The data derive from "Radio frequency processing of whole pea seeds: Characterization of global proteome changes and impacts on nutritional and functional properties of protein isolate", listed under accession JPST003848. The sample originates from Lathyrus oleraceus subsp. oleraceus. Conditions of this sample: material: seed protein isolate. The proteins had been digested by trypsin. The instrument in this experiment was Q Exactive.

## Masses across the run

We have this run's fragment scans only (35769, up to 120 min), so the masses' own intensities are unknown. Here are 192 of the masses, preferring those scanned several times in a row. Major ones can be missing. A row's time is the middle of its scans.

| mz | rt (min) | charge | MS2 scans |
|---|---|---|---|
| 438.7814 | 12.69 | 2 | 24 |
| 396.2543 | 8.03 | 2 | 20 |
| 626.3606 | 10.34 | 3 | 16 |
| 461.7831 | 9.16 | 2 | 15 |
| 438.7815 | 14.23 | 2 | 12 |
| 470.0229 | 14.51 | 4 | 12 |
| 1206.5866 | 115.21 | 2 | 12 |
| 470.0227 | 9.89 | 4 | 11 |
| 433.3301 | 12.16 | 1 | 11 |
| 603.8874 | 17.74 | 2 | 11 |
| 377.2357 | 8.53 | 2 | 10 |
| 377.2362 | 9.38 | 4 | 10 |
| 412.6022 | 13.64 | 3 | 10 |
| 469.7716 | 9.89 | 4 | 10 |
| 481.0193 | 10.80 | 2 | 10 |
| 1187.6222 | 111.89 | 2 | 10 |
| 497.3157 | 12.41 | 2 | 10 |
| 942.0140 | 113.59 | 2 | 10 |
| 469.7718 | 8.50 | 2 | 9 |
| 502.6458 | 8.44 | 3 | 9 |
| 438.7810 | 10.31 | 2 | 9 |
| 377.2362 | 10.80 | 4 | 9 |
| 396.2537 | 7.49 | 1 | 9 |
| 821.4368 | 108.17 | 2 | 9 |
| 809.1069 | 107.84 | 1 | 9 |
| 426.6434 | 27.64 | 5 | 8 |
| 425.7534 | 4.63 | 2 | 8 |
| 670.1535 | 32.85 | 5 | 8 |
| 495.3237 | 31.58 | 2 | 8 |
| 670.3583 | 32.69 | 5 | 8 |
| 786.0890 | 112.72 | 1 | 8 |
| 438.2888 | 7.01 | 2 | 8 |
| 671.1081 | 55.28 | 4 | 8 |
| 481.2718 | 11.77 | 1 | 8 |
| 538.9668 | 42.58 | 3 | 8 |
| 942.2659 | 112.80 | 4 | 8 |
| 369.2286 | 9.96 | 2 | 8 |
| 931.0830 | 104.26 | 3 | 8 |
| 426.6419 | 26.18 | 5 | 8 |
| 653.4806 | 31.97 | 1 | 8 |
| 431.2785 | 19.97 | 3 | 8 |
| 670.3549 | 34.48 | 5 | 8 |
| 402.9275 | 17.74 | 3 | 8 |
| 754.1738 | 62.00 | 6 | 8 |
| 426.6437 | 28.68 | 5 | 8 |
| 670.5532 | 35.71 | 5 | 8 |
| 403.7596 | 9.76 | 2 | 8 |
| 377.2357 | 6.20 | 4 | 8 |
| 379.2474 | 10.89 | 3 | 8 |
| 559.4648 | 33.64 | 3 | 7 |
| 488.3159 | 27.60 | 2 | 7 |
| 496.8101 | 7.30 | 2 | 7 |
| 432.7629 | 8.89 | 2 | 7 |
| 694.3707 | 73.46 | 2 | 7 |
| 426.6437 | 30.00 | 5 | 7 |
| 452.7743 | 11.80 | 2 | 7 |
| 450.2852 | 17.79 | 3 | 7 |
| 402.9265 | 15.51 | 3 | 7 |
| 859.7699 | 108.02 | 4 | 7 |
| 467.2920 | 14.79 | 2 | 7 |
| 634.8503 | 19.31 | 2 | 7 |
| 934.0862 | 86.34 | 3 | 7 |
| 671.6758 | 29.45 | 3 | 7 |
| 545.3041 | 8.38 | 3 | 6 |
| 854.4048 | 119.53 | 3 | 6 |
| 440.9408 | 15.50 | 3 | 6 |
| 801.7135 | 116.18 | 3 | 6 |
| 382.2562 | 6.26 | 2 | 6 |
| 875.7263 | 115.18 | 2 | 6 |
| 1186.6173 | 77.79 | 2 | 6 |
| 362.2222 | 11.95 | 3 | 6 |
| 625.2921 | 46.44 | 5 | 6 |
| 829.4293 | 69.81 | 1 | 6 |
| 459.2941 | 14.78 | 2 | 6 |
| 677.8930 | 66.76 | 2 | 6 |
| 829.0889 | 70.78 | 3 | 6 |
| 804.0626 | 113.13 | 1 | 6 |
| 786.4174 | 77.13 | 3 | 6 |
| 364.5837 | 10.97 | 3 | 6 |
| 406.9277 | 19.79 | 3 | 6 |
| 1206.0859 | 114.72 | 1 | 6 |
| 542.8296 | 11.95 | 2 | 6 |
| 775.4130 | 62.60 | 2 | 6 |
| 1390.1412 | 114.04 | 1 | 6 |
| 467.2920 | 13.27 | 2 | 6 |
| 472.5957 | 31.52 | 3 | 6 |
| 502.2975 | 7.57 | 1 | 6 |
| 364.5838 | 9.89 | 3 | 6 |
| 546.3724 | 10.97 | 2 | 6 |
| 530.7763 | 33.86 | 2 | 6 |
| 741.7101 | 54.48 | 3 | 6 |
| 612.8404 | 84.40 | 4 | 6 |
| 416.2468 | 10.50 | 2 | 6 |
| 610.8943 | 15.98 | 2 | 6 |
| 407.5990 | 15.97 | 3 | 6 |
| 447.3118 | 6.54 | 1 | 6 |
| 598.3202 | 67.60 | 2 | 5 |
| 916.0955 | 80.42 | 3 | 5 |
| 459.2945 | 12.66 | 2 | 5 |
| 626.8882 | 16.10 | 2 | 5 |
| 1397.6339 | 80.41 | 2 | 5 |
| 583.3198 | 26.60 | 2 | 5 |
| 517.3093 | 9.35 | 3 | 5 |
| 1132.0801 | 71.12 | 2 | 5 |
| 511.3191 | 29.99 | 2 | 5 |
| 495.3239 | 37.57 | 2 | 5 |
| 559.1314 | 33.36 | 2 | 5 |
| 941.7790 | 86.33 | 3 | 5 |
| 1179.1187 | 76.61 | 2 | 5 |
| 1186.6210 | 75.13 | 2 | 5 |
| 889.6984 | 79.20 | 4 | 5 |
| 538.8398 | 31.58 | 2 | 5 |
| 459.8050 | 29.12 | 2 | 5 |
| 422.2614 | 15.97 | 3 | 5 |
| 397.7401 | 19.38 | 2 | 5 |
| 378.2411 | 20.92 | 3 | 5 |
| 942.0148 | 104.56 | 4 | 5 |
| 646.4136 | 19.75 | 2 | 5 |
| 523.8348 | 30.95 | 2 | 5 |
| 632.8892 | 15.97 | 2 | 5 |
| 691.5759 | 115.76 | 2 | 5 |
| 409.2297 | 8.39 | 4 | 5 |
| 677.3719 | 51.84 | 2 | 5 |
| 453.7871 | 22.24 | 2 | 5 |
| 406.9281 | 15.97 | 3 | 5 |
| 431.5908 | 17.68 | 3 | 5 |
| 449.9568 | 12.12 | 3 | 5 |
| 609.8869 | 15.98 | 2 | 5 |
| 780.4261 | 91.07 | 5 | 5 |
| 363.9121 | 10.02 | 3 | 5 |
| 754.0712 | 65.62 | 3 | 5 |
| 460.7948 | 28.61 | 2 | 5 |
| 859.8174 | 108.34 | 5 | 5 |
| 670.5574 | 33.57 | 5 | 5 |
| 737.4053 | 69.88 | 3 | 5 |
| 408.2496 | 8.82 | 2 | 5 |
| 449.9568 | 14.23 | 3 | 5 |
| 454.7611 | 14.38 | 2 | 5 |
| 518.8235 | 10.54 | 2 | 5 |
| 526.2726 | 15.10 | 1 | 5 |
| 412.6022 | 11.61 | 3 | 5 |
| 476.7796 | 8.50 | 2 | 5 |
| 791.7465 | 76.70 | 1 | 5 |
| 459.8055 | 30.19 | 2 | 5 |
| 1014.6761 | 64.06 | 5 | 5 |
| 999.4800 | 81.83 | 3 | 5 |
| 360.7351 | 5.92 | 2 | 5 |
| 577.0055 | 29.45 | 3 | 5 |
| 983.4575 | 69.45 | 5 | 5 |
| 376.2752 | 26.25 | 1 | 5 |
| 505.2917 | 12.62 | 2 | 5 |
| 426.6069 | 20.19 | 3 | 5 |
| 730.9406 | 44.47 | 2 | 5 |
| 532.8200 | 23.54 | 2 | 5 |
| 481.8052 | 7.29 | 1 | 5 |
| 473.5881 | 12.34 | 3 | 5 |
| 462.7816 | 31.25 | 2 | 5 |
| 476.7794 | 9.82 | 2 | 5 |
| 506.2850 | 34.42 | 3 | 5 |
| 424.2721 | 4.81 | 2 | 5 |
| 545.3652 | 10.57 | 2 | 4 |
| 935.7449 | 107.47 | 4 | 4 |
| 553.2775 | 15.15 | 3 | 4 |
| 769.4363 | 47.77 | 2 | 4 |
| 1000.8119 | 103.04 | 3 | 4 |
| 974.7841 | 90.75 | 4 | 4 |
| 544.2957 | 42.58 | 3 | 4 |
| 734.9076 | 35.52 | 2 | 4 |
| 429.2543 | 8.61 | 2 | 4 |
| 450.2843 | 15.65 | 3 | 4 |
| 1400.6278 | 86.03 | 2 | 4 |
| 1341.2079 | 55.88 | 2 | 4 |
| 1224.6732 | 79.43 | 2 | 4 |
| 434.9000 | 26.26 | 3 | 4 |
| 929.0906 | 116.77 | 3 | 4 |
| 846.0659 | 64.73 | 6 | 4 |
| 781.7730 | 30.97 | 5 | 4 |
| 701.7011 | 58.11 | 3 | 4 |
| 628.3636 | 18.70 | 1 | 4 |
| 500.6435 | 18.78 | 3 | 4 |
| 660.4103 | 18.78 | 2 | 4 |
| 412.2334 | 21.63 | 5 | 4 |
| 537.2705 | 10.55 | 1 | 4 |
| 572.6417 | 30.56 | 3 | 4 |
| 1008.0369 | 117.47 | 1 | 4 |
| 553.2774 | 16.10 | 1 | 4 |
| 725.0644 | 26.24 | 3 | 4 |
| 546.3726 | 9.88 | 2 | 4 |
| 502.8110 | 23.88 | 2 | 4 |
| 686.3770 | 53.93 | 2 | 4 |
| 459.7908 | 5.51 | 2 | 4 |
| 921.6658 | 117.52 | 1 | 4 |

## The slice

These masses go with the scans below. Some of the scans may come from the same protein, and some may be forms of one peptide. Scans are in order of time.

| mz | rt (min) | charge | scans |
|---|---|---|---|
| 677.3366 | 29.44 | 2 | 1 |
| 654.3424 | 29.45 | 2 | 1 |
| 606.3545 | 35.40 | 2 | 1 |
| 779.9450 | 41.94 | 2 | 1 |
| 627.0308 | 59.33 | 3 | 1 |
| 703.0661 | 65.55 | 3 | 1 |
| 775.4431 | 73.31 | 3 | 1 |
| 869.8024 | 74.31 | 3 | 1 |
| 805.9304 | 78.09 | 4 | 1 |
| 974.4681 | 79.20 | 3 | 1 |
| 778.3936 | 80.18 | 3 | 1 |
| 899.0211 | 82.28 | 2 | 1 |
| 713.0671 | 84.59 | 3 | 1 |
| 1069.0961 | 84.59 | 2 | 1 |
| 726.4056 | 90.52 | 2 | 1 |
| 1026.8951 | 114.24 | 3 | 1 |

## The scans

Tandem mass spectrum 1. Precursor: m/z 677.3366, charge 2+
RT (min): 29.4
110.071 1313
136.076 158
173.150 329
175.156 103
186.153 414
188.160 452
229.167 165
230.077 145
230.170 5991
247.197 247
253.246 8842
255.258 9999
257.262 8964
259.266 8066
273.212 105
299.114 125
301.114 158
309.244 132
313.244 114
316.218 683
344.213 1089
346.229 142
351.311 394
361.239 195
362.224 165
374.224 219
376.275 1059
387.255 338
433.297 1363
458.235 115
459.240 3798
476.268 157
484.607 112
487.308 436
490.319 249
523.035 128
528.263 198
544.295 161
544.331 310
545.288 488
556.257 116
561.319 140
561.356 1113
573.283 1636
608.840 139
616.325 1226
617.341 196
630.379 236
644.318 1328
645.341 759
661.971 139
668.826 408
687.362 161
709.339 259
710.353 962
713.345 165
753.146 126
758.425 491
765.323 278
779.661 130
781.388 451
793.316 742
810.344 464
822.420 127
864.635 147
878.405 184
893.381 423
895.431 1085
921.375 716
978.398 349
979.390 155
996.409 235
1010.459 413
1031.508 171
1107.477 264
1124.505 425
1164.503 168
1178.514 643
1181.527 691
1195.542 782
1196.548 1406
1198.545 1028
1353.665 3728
Putative peptide: [+229.1629]-NDNAC[+45.9877]QGK[+229.1629] 0.90
Source protein: Endochitinase A2 (CHI2, P21226)
Annotated peaks: 230.170 -> cleaved tag, 301.114 -> DNA internal, 316.218 -> a1, 344.213 -> b1, 376.275 -> y1, 433.297 -> y2, 459.240 -> b2, 544.331 -> y3-17, 545.288 -> a3, 556.257 -> b3-17, 561.356 -> y3, 573.283 -> b3, 616.325 -> a4, 644.318 -> b4, 668.826 -> prec-17^2, 710.353 -> y4, 765.323 -> a5, 781.388 -> y5, 793.316 -> b5, 878.405 -> y6-17, 893.381 -> a6, 895.431 -> y6, 921.375 -> b6, 978.398 -> b7, 1010.459 -> y7, 1353.665 -> prec

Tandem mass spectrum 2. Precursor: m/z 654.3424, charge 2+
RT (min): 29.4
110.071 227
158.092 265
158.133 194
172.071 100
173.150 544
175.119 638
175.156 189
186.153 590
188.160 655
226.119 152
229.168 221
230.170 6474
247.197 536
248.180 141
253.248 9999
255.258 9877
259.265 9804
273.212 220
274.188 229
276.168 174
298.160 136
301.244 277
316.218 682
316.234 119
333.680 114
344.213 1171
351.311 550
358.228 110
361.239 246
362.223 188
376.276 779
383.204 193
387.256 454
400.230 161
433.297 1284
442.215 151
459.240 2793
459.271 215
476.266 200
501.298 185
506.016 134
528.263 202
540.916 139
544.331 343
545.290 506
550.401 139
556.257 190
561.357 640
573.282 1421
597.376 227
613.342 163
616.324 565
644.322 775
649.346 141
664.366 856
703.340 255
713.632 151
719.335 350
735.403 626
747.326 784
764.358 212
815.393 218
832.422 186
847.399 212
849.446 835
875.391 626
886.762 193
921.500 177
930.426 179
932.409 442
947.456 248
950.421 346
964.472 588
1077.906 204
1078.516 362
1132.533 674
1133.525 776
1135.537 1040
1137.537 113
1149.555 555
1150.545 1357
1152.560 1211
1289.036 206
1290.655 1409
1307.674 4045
Compared with scan 1, the neutral mass is about 45.99 Da lighter. Shared peaks include that scan's b1, b2, b3, b4, y1, y2 and y3. Moved by the same mass: scan 1's b5 to 747.326, b6 to 875.391, b7 to 932.409, y4 to 664.366, y5 to 735.403.
Putative peptide: [+229.1629]-NDNACQGK[+229.1629] 0.90
Source protein: Endochitinase A2 (CHI2, P21226)
Annotated peaks: 230.170 -> cleaved tag, 316.218 -> a1, 344.213 -> b1, 376.276 -> y1, 433.297 -> y2, 442.215 -> b2-17, 459.240 -> b2, 544.331 -> y3-17, 545.290 -> a3, 556.257 -> b3-17, 561.357 -> y3, 573.282 -> b3, 616.324 -> a4, 644.322 -> b4, 664.366 -> y4, 719.335 -> a5, 735.403 -> y5, 747.326 -> b5, 832.422 -> y6-17, 847.399 -> a6, 849.446 -> y6, 875.391 -> b6, 932.409 -> b7, 964.472 -> y7, 1307.674 -> prec

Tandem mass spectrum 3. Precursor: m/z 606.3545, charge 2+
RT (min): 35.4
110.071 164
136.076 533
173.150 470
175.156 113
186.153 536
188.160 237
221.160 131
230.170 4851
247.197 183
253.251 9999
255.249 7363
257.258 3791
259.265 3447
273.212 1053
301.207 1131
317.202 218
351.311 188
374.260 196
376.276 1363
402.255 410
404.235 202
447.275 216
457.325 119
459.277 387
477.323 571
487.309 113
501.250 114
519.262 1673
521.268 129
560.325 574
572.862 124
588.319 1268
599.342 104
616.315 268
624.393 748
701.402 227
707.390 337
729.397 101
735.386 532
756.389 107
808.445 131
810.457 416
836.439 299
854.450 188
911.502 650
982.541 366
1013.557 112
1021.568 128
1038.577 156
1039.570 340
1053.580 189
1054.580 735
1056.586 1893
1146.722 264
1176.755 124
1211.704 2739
Putative peptide: [+229.1629]-ATGEFTK[+229.1629] 0.99
Source protein: Coatomer subunit beta (KIW84_076892, A0A9D4VXQ5)
Annotated peaks: 230.170 -> cleaved tag, 273.212 -> a1, 301.207 -> b1, 374.260 -> a2, 376.276 -> y1, 402.255 -> b2, 459.277 -> b3, 477.323 -> y2, 560.325 -> a4, 588.319 -> b4, 624.393 -> y3, 707.390 -> a5, 735.386 -> b5, 808.445 -> a6, 810.457 -> y5, 836.439 -> b6, 911.502 -> y6, 1211.704 -> prec

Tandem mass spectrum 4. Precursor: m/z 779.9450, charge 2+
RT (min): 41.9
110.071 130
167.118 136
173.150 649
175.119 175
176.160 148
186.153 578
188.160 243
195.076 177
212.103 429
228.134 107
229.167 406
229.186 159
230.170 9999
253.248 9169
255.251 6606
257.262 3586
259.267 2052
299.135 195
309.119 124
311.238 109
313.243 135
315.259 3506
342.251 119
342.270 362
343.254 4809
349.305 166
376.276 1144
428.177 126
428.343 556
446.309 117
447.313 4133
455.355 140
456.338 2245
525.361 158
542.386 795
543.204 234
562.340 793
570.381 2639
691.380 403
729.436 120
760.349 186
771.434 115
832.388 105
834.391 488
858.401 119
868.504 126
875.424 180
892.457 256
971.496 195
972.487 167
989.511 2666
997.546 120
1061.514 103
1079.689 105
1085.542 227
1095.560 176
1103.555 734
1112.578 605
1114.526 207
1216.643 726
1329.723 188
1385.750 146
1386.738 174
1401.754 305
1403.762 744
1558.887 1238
Putative peptide: [+229.1629]-IINPNSEDAK[+229.1629] 0.99
Source protein: 26S proteasome regulatory subunit 7 (KIW84_045619, A0A9D4XKM9)
Annotated peaks: 212.103 -> NP internal, 228.134 -> IN internal, 230.170 -> cleaved tag, 299.135 -> PNS internal, 315.259 -> a1, 343.254 -> b1, 376.276 -> y1, 428.177 -> PNSE internal, 428.343 -> a2, 447.313 -> y2, 456.338 -> b2, 542.386 -> a3, 543.204 -> PNSED internal, 562.340 -> y3, 570.381 -> b3, 691.380 -> y4, 771.434 -> prec-17^2, 868.504 -> b6, 875.424 -> y6-17, 892.457 -> y6, 971.496 -> y7-18, 972.487 -> y7-17, 989.511 -> y7, 997.546 -> b7, 1085.542 -> y8-18, 1095.560 -> b8-17, 1103.555 -> y8, 1112.578 -> b8, 1216.643 -> y9, 1558.887 -> prec

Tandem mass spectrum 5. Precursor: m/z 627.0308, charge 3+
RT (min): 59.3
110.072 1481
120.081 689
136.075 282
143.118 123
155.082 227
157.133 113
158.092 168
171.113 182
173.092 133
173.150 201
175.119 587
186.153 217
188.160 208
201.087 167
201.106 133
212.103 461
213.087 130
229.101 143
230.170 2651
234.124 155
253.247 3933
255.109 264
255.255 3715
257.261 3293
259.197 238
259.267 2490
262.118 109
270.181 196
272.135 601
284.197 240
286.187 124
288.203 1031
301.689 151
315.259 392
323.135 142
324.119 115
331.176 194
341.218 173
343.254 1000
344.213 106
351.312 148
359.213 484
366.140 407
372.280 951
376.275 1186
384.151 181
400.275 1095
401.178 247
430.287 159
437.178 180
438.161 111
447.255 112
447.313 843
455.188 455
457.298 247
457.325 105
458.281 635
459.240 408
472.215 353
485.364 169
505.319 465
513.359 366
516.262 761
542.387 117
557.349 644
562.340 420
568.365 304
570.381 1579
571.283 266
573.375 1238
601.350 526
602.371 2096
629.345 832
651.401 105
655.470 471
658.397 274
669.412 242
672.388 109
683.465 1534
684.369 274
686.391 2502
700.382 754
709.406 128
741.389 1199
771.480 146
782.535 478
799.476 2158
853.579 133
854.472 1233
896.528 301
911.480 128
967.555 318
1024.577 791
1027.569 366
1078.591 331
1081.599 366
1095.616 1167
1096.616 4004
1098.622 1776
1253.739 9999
Putative peptide: [+229.1629]-EVVELPMLHPEK[+229.1629] 0.99
Source protein: 26S proteasome regulatory subunit 7 (KIW84_045619, A0A9D4XKM9)
Annotated peaks: 110.072 -> immonium H, 230.170 -> cleaved tag, 301.689 -> y3^2, 359.213 -> b1, 376.275 -> y1, 430.287 -> a2, 458.281 -> b2, 505.319 -> y2, 557.349 -> b3, 602.371 -> y3, 658.397 -> a4, 686.391 -> b4, 771.480 -> a5, 799.476 -> b5, 896.528 -> b6, 1027.569 -> b7

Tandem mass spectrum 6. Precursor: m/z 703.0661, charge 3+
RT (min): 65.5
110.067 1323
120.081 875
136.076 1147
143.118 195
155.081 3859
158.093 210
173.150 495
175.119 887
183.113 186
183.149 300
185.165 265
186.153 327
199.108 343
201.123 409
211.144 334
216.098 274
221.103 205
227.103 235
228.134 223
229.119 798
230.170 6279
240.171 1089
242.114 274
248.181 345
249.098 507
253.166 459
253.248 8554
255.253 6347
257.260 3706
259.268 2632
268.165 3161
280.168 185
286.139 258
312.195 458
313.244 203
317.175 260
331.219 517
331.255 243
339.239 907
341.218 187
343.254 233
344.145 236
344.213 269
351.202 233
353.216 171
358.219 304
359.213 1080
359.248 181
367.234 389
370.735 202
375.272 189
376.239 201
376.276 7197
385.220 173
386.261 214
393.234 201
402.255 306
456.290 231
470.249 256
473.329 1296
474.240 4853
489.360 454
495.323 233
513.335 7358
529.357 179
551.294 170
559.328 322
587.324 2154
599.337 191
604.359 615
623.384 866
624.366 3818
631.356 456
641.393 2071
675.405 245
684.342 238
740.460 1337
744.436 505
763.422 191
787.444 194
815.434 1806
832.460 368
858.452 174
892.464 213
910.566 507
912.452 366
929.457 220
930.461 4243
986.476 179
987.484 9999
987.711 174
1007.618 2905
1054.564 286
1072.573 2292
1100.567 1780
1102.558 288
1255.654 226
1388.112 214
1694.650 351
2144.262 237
Putative peptide: [+229.1629]-EDIDLDGLPGLVQHK[+229.1629] 0.99
Source protein: Cytochrome P450 (KIW84_021764, A0A9D5B4E5)
Annotated peaks: 155.081 -> PG internal, 183.149 -> LP-28 internal, 201.123 -> DI-28 internal, 211.144 -> LP internal, 228.134 -> VQ internal, 229.119 -> DI internal, 230.170 -> cleaved tag, 268.165 -> GLP internal, 286.139 -> LDG internal, 331.219 -> a1, 341.218 -> LVQ internal, 344.145 -> DID internal, 359.213 -> b1, 359.248 -> y1-17, 367.234 -> PGLV internal, 370.735 -> y4^2, 376.276 -> y1, 474.240 -> b2, 495.323 -> y2-18, 513.335 -> y2, 559.328 -> a3, 587.324 -> b3, 623.384 -> y3-18, 624.366 -> y3-17, 641.393 -> y3, 684.342 -> b4-18, 740.460 -> y4, 787.444 -> a5, 815.434 -> b5, 910.566 -> y6, 912.452 -> b6-18, 930.461 -> b6, 987.484 -> b7, 1007.618 -> y7, 1072.573 -> a8, 1100.567 -> b8

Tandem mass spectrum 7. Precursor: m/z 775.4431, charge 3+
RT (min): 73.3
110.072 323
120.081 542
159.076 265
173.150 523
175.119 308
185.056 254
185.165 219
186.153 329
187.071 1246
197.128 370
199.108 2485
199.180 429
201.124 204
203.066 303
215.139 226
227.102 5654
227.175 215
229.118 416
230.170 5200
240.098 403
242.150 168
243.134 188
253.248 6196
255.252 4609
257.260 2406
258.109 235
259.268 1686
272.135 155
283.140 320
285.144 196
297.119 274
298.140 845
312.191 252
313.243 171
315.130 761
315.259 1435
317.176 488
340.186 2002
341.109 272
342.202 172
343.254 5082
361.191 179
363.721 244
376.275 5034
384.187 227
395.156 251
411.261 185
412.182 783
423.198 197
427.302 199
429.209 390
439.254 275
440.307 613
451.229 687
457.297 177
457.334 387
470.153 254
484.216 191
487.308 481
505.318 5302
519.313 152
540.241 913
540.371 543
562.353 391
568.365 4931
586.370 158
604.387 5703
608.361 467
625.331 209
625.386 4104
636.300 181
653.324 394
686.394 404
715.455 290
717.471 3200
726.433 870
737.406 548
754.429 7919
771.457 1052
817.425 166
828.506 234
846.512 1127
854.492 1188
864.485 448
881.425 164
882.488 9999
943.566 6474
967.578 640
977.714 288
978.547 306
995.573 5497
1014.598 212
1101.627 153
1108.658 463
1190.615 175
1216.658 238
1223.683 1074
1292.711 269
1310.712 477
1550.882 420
Putative peptide: [+229.1629]-LPQGEQLLDSAPEIVEK[+229.1629] 0.99
Source protein: Coatomer subunit beta (KIW84_076892, A0A9D4VXQ5)
Annotated peaks: 159.076 -> SA internal, 185.056 -> DS-18 internal, 187.071 -> GE internal, 199.108 -> PE-28 internal, 199.180 -> LL-28 internal, 201.124 -> LD-28 internal, 203.066 -> DS internal, 215.139 -> EI-28 internal, 227.102 -> PE internal, 227.175 -> LL internal, 229.118 -> LD internal, 230.170 -> cleaved tag, 240.098 -> EQ-18 internal, 242.150 -> QL internal, 243.134 -> EI internal, 258.109 -> EQ internal, 283.140 -> PQG internal, 297.119 -> QGE-18 internal, 298.140 -> APE internal, 315.130 -> QGE internal, 315.259 -> a1, 340.186 -> PEI internal, 342.202 -> LLD internal, 343.254 -> b1, 376.275 -> y1, 412.182 -> PQGE internal, 439.254 -> PEIV internal, 440.307 -> b2, 487.308 -> y2-18, 505.318 -> y2, 540.241 -> PQGEQ internal, 540.371 -> a3, 568.365 -> b3, 586.370 -> y3-18, 604.387 -> y3, 608.361 -> b4-17, 625.386 -> b4, 653.324 -> PQGEQL internal, 717.471 -> y4, 726.433 -> a5, 737.406 -> b5-17, 754.429 -> b5, 828.506 -> y5-18, 846.512 -> y5, 854.492 -> a6, 864.485 -> b6-18, 882.488 -> b6, 943.566 -> y6, 967.578 -> a7, 978.547 -> b7-17, 995.573 -> b7, 1014.598 -> y7, 1101.627 -> y8, 1108.658 -> b8, 1216.658 -> y9, 1223.683 -> b9, 1292.711 -> b10-18, 1310.712 -> b10

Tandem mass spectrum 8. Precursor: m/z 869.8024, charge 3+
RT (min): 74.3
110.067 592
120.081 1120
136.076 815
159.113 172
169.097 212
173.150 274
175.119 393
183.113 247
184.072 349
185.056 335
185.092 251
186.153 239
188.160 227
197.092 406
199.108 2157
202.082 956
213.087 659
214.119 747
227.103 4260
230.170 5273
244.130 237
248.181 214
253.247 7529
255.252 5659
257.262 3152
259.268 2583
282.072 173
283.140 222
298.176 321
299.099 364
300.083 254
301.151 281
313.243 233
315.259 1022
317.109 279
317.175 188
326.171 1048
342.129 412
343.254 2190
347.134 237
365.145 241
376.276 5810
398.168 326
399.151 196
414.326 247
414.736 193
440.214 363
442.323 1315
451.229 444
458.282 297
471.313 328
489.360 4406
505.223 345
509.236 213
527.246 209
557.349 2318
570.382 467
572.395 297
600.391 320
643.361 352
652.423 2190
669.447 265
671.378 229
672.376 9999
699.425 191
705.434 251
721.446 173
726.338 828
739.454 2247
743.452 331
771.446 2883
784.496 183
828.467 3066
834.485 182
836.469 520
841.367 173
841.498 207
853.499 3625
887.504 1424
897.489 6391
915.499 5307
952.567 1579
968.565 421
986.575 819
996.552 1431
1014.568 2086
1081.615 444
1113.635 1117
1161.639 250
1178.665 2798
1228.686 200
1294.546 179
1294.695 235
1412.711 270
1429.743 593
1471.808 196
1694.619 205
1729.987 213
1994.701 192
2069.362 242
Putative peptide: [+229.1629]-LVDDVGSVVNSDPEVNSYLK[+229.1629] 0.99
Source protein: Alpha-1,4 glucan phosphorylase (KIW84_054599, A0A9D4WW19)
Annotated peaks: 136.076 -> immonium Y, 184.072 -> NS-18 internal, 185.092 -> DP-28 internal, 199.108 -> PE-28 internal, 202.082 -> NS internal, 213.087 -> DP internal, 214.119 -> VN internal, 227.103 -> PE internal, 230.170 -> cleaved tag, 244.130 -> VGS internal, 283.140 -> VNS-18 internal, 299.099 -> NSD-18 internal, 301.151 -> VNS internal, 315.259 -> a1, 317.109 -> NSD internal, 326.171 -> PEV internal, 342.129 -> DPE internal, 343.254 -> b1, 347.134 -> NSY-18 internal, 365.145 -> NSY internal, 376.276 -> y1, 414.326 -> a2, 440.214 -> PEVN internal, 442.323 -> b2, 489.360 -> y2, 527.246 -> PEVNS internal, 557.349 -> b3, 652.423 -> y3, 672.376 -> b4, 721.446 -> y4-18, 739.454 -> y4, 743.452 -> a5, 771.446 -> b5, 828.467 -> b6, 836.469 -> y5-17, 853.499 -> y5, 887.504 -> a7, 897.489 -> b7-18, 915.499 -> b7, 952.567 -> y6, 986.575 -> a8, 996.552 -> b8-18, 1014.568 -> b8, 1081.615 -> y7, 1113.635 -> b9, 1161.639 -> y8-17, 1178.665 -> y8, 1412.711 -> b12-17, 1429.743 -> b12

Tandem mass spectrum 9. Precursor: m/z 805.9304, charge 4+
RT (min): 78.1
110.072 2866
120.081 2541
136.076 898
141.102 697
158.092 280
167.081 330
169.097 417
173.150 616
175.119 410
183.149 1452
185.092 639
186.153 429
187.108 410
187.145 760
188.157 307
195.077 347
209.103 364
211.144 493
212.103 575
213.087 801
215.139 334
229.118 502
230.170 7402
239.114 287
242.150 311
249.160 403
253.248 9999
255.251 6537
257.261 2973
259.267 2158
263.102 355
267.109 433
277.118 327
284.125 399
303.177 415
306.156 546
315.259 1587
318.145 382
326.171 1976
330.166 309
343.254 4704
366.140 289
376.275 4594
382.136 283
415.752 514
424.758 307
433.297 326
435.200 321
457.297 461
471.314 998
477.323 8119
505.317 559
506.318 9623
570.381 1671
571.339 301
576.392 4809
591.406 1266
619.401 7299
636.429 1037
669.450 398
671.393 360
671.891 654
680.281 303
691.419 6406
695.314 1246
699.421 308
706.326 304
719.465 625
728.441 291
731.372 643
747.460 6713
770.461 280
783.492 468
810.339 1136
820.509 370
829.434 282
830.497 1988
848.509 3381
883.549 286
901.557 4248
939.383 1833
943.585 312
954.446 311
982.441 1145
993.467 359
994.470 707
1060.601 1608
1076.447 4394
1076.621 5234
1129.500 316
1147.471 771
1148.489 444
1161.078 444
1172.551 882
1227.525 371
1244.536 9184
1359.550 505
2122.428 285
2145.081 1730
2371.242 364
Putative peptide: [+229.1629]-LYIQTIDPAHEDRFEFDPLDVTK[+229.1629] 0.99
Source protein: Catalase (P25890)
Annotated peaks: 110.072 -> immonium H, 120.081 -> immonium F, 136.076 -> immonium Y, 141.102 -> PA-28 internal, 169.097 -> PA internal, 183.149 -> PL-28 internal, 185.092 -> DP-28 internal, 187.145 -> TI-28 internal, 209.103 -> AH internal, 211.144 -> PL internal, 213.087 -> DP internal, 215.139 -> TI internal, 229.118 -> ID internal, 230.170 -> cleaved tag, 239.114 -> HE-28 internal, 242.150 -> IQ internal, 263.102 -> FD internal, 267.109 -> HE internal, 277.118 -> FE internal, 284.125 -> DPA internal, 306.156 -> PAH internal, 315.259 -> a1, 326.171 -> IDP internal, 330.166 -> TID internal, 343.254 -> b1, 376.275 -> y1, 382.136 -> HED internal, 435.200 -> PAHE internal, 477.323 -> y2, 506.318 -> b2, 576.392 -> y3, 591.406 -> a3, 619.401 -> b3, 691.419 -> y4, 706.326 -> PAHEDR internal, 719.465 -> a4, 747.460 -> b4, 820.509 -> a5, 830.497 -> b5-18, 848.509 -> b5, 883.549 -> y6-18, 901.557 -> y6, 943.585 -> b6-18, 1076.621 -> b7, 2145.081 -> y16

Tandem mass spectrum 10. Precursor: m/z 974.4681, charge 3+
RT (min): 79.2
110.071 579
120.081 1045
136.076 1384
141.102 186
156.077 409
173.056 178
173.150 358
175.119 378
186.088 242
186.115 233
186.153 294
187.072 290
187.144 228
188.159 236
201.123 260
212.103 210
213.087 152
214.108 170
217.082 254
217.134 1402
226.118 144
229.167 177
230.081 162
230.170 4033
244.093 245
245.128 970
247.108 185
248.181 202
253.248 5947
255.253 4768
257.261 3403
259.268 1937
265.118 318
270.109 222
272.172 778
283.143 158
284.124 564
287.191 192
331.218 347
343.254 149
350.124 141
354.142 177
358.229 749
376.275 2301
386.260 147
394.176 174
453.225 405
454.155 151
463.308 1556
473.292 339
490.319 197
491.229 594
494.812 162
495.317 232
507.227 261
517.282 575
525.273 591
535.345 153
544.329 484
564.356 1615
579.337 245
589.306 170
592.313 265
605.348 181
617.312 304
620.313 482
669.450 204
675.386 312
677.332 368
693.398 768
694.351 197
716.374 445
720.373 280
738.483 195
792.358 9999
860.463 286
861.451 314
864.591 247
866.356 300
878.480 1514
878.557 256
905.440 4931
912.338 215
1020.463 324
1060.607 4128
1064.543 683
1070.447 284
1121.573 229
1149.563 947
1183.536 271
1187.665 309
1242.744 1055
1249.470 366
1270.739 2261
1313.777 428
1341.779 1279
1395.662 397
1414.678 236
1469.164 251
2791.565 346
Putative peptide: [+229.1629]-QC[+45.9877]LGDLPFYTISEDGEGQETSK[+229.1629] 0.90
Source protein: Coatomer subunit beta (KIW84_076892, A0A9D4VXQ5)
Annotated peaks: 120.081 -> immonium F, 136.076 -> immonium Y, 230.170 -> cleaved tag, 244.093 -> GEG internal, 358.229 -> b1, 376.275 -> y1, 463.308 -> y2, 507.227 -> b2, 525.273 -> FYTI internal, 564.356 -> y3, 592.313 -> a3, 620.313 -> b3, 675.386 -> y4-18, 677.332 -> b4, 693.398 -> y4, 792.358 -> b5, 860.463 -> y6-18, 861.451 -> y6-17, 878.480 -> y6, 905.440 -> b6, 1064.543 -> y8, 1121.573 -> a8, 1149.563 -> b8

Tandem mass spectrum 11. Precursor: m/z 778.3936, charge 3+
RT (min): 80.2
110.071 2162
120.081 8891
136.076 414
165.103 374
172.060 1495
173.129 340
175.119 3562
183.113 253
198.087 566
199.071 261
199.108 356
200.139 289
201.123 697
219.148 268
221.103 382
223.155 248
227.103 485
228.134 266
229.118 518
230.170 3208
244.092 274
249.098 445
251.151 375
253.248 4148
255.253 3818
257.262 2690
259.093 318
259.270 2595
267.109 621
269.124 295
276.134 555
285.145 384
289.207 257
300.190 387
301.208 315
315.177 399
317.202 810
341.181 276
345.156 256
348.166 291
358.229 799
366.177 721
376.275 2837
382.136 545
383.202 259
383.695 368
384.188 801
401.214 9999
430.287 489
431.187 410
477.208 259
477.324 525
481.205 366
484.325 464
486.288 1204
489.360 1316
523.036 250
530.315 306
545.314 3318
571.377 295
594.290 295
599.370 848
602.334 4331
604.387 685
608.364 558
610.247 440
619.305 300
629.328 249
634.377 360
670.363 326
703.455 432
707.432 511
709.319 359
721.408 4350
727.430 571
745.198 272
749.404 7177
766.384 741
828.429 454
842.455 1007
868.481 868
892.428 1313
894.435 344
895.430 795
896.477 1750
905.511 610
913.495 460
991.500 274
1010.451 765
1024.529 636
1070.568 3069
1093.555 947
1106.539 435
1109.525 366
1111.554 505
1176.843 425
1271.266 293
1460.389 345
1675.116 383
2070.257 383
Putative peptide: [+229.1629]-SLDGFFQSIVDEHLDPER 0.99
Source protein: Cytochrome P450 (KIW84_021764, A0A9D5B4E5)
Annotated peaks: 110.071 -> immonium H, 120.081 -> immonium F, 173.129 -> SI-28 internal, 175.119 -> y1, 183.113 -> SI-18 internal, 199.108 -> PE-28 internal, 201.123 -> SI internal, 223.155 -> HL-28 internal, 227.103 -> PE internal, 229.118 -> LD internal, 230.170 -> cleaved tag, 249.098 -> EH-18 internal, 251.151 -> HL internal, 267.109 -> EH internal, 276.134 -> FQ internal, 289.207 -> a1, 300.190 -> SIV internal, 317.202 -> b1, 366.177 -> HLD internal, 382.136 -> DEH internal, 383.202 -> y3-18, 383.695 -> y6^2, 384.188 -> y3-17, 401.214 -> y3, 430.287 -> b2, 481.205 -> VDEH internal, 545.314 -> b3, 602.334 -> b4, 629.328 -> y5, 721.408 -> a5, 749.404 -> b5, 766.384 -> y6, 868.481 -> a6, 895.430 -> y7, 896.477 -> b6, 1010.451 -> y8, 1024.529 -> b7, 1093.555 -> b8-18, 1109.525 -> y9, 1111.554 -> b8

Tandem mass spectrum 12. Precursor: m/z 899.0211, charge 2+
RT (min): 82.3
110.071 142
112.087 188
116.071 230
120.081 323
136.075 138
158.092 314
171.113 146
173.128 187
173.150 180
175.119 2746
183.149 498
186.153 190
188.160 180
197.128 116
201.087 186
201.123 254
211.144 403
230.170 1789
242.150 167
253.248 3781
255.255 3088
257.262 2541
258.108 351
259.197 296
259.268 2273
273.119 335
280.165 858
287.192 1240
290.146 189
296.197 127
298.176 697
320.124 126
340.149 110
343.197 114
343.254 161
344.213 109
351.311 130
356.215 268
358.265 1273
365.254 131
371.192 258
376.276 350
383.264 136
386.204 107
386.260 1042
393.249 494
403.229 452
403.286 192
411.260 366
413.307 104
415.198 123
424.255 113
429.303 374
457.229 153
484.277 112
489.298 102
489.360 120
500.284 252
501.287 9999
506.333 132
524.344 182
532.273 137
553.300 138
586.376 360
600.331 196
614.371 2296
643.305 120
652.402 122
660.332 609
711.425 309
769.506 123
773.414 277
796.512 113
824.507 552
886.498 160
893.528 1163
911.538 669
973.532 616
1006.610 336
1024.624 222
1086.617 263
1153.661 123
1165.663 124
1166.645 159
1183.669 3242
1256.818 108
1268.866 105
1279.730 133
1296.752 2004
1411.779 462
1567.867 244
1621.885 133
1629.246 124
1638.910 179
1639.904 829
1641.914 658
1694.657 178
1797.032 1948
Putative peptide: [+229.1629]-GVDIPISILGAEIDR 0.99
Source protein: Dienelactone hydrolase domain-containing protein (KIW84_041101, A0A9D4XAN3)
Annotated peaks: 112.087 -> immonium R-17, 158.092 -> y1-17, 171.113 -> LG internal, 173.128 -> IS-28 internal, 175.119 -> y1, 183.149 -> IP-28 internal, 201.087 -> AE internal, 201.123 -> IS internal, 211.144 -> IP internal, 230.170 -> cleaved tag, 242.150 -> LGA internal, 258.108 -> GAE internal, 259.197 -> a1, 273.119 -> y2-17, 280.165 -> PIS-18 internal, 287.192 -> b1, 290.146 -> y2, 298.176 -> PIS internal, 358.265 -> a2, 371.192 -> LGAE internal, 386.204 -> y3-17, 386.260 -> b2, 403.229 -> y3, 411.260 -> IPIS internal, 501.287 -> b3, 524.344 -> PISIL internal, 532.273 -> y4, 586.376 -> a4, 614.371 -> b4, 643.305 -> y6-17, 660.332 -> y6, 711.425 -> b5, 773.414 -> y7, 796.512 -> a6, 824.507 -> b6, 886.498 -> y8, 893.528 -> b7-18, 911.538 -> b7, 973.532 -> y9, 1006.610 -> b8-18, 1024.624 -> b8, 1086.617 -> y10, 1165.663 -> y11-18, 1166.645 -> y11-17, 1183.669 -> y11, 1279.730 -> y12-17, 1296.752 -> y12, 1411.779 -> y13, 1797.032 -> prec

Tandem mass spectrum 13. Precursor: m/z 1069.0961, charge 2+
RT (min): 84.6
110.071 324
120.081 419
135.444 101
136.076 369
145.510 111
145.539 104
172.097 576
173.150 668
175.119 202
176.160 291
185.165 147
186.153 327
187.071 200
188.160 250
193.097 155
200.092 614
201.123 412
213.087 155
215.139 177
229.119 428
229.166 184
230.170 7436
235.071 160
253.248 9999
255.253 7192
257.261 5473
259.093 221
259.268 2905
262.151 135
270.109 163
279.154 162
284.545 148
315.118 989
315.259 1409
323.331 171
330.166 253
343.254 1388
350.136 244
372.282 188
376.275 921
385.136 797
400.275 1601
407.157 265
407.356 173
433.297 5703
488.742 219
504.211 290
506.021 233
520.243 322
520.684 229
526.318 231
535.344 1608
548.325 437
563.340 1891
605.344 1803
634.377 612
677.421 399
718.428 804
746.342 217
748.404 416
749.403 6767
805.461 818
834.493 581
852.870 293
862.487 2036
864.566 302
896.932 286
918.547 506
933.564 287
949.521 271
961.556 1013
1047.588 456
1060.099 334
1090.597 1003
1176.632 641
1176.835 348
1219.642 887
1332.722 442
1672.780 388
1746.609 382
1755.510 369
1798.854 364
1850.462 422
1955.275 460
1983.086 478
Putative peptide: [+229.1629]-LGYADLVEELSLGDGK[+229.1629] 0.99
Source protein: T-complex protein 1 subunit delta (KIW84_070236, A0A9D4VFP7)
Annotated peaks: 136.076 -> immonium Y, 230.170 -> cleaved tag, 315.259 -> a1, 330.166 -> ELS internal, 343.254 -> b1, 350.136 -> YAD internal, 372.282 -> a2, 376.275 -> y1, 400.275 -> b2, 407.157 -> GYAD internal, 433.297 -> y2, 535.344 -> a3, 548.325 -> y3, 563.340 -> b3, 605.344 -> y4, 634.377 -> b4, 718.428 -> y5, 749.403 -> b5, 805.461 -> y6, 834.493 -> a6, 862.487 -> b6, 918.547 -> y7, 933.564 -> a7, 961.556 -> b7, 1047.588 -> y8, 1090.597 -> b8, 1176.632 -> y9, 1219.642 -> b9, 1332.722 -> b10

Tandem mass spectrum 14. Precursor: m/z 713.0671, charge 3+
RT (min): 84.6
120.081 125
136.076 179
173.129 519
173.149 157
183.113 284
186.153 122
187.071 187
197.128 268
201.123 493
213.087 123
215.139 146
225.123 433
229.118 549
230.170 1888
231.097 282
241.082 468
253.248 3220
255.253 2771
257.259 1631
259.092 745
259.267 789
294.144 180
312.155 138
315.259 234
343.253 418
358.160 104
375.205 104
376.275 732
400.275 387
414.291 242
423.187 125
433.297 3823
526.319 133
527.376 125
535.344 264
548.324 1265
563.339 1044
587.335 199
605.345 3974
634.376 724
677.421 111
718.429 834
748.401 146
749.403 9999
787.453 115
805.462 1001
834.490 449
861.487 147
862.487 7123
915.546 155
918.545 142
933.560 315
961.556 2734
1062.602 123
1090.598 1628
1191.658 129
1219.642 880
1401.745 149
The same neutral mass as scan 13, in a different charge state and at about the same time. Shared peaks include that scan's b9, y1, y2, y3, y4, y5, y6 and y7.
Putative peptide: [+229.1629]-LGYADLVEELSLGDGK[+229.1629] 0.99
Source protein: T-complex protein 1 subunit delta (KIW84_070236, A0A9D4VFP7)
Annotated peaks: 136.076 -> immonium Y, 173.129 -> LS-28 internal, 183.113 -> LS-18 internal, 187.071 -> AD internal, 201.123 -> LS internal, 229.118 -> DL internal, 230.170 -> cleaved tag, 231.097 -> EE-28 internal, 241.082 -> EE-18 internal, 259.092 -> EE internal, 315.259 -> a1, 343.253 -> b1, 358.160 -> VEE internal, 376.275 -> y1, 400.275 -> b2, 433.297 -> y2, 535.344 -> a3, 548.324 -> y3, 563.339 -> b3, 587.335 -> y4-18, 605.345 -> y4, 634.376 -> b4, 718.429 -> y5, 749.403 -> b5, 787.453 -> y6-18, 805.462 -> y6, 834.490 -> a6, 862.487 -> b6, 918.545 -> y7, 933.560 -> a7, 961.556 -> b7, 1062.602 -> a8, 1090.598 -> b8, 1219.642 -> b9, 1401.745 -> b11-18

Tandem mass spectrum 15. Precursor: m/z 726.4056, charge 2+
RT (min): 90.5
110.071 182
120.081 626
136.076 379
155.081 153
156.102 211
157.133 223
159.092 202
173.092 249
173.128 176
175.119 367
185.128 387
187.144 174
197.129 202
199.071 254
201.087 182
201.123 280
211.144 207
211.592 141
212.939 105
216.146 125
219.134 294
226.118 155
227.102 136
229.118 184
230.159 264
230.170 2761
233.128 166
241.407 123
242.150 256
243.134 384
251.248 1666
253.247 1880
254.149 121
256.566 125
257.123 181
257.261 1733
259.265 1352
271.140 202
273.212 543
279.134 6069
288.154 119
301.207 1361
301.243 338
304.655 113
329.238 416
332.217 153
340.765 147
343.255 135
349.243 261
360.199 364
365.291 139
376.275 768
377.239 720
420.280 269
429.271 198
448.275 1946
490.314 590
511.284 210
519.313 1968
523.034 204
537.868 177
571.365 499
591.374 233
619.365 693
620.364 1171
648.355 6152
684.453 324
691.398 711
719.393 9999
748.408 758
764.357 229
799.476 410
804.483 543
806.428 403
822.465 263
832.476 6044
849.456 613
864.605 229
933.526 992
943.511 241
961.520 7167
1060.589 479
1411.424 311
Putative peptide: [+229.1629]-AFAEALEVIPY 0.99
Source protein: T-complex protein 1 subunit delta (KIW84_070236, A0A9D4VFP7)
Annotated peaks: 120.081 -> immonium F, 136.076 -> immonium Y, 157.133 -> AL-28 internal, 173.092 -> AE-28 internal, 185.128 -> AL internal, 201.087 -> AE internal, 201.123 -> EV-28 internal, 211.144 -> IP internal, 229.118 -> EV internal, 230.170 -> cleaved tag, 243.134 -> LE internal, 273.212 -> a1, 279.134 -> y2, 301.207 -> b1, 420.280 -> a2, 448.275 -> b2, 519.313 -> b3, 620.364 -> a4, 648.355 -> b4, 691.398 -> a5, 719.393 -> b5, 804.483 -> a6, 832.476 -> b6, 933.526 -> a7, 943.511 -> b7-18, 961.520 -> b7, 1060.589 -> b8

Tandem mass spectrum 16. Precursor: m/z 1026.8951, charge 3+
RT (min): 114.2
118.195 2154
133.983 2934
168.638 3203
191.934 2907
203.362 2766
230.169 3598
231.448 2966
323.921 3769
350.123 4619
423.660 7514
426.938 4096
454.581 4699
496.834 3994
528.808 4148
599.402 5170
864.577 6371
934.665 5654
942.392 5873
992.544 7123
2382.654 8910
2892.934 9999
Putative peptide: none found

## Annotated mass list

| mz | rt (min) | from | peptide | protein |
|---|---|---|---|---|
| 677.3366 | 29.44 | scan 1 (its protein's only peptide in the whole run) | [+229.1629]-NDNAC[+45.9877]QGK[+229.1629] | CHI2 (rests on one peptide) |
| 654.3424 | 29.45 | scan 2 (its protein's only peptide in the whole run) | [+229.1629]-NDNACQGK[+229.1629] | CHI2 (rests on one peptide) |
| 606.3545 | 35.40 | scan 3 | [+229.1629]-ATGEFTK[+229.1629] | Coatomer subunit beta (A0A9D4VXQ5) |
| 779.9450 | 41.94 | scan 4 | [+229.1629]-IINPNSEDAK[+229.1629] | 26S proteasome regulatory subunit 7 (A0A9D4XKM9) |
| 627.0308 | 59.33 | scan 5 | [+229.1629]-EVVELPMLHPEK[+229.1629] | 26S proteasome regulatory subunit 7 (A0A9D4XKM9) |
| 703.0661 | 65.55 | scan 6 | [+229.1629]-EDIDLDGLPGLVQHK[+229.1629] | Cytochrome P450 (A0A9D5B4E5) |
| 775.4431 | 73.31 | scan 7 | [+229.1629]-LPQGEQLLDSAPEIVEK[+229.1629] | Coatomer subunit beta (A0A9D4VXQ5) |
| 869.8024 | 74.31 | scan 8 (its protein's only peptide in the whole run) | [+229.1629]-LVDDVGSVVNSDPEVNSYLK[+229.1629] | Alpha-1,4 glucan phosphorylase (A0A9D4WW19) (rests on one peptide) |
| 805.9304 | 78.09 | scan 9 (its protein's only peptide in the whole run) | [+229.1629]-LYIQTIDPAHEDRFEFDPLDVTK[+229.1629] | Catalase (P25890) (rests on one peptide) |
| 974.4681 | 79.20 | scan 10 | [+229.1629]-QC[+45.9877]LGDLPFYTISEDGEGQETSK[+229.1629] | Coatomer subunit beta (A0A9D4VXQ5) |
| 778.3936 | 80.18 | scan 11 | [+229.1629]-SLDGFFQSIVDEHLDPER | Cytochrome P450 (A0A9D5B4E5) |
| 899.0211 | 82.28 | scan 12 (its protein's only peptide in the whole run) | [+229.1629]-GVDIPISILGAEIDR | Dienelactone hydrolase domain-containing protein (A0A9D4XAN3) (rests on one peptide) |
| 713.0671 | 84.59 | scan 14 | [+229.1629]-LGYADLVEELSLGDGK[+229.1629] | T-complex protein 1 subunit delta (A0A9D4VFP7) |
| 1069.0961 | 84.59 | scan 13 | [+229.1629]-LGYADLVEELSLGDGK[+229.1629] | T-complex protein 1 subunit delta (A0A9D4VFP7) |
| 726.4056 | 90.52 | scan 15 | [+229.1629]-AFAEALEVIPY | T-complex protein 1 subunit delta (A0A9D4VFP7) |
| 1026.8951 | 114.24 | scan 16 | no label | - |

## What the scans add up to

- Scans 3, 7 and 10: 3 peptides of Coatomer subunit beta (KIW84_076892, A0A9D4VXQ5). These scans cover residues 161-177, 476-497 and 701-707 of its 950 residues.
- Scans 4 and 5: 2 peptides of 26S proteasome regulatory subunit 7 (KIW84_045619, A0A9D4XKM9). These scans cover residues 94-103 and 182-193 of its 426 residues.
- Scans 6 and 11: 2 peptides of Cytochrome P450 (KIW84_021764, A0A9D5B4E5). These scans cover residues 245-262 and 475-489 of its 504 residues.
- Scans 13, 14 and 15: 2 peptides of T-complex protein 1 subunit delta (KIW84_070236, A0A9D4VFP7). These scans cover residues 348-363 and 444-454 of its 530 residues.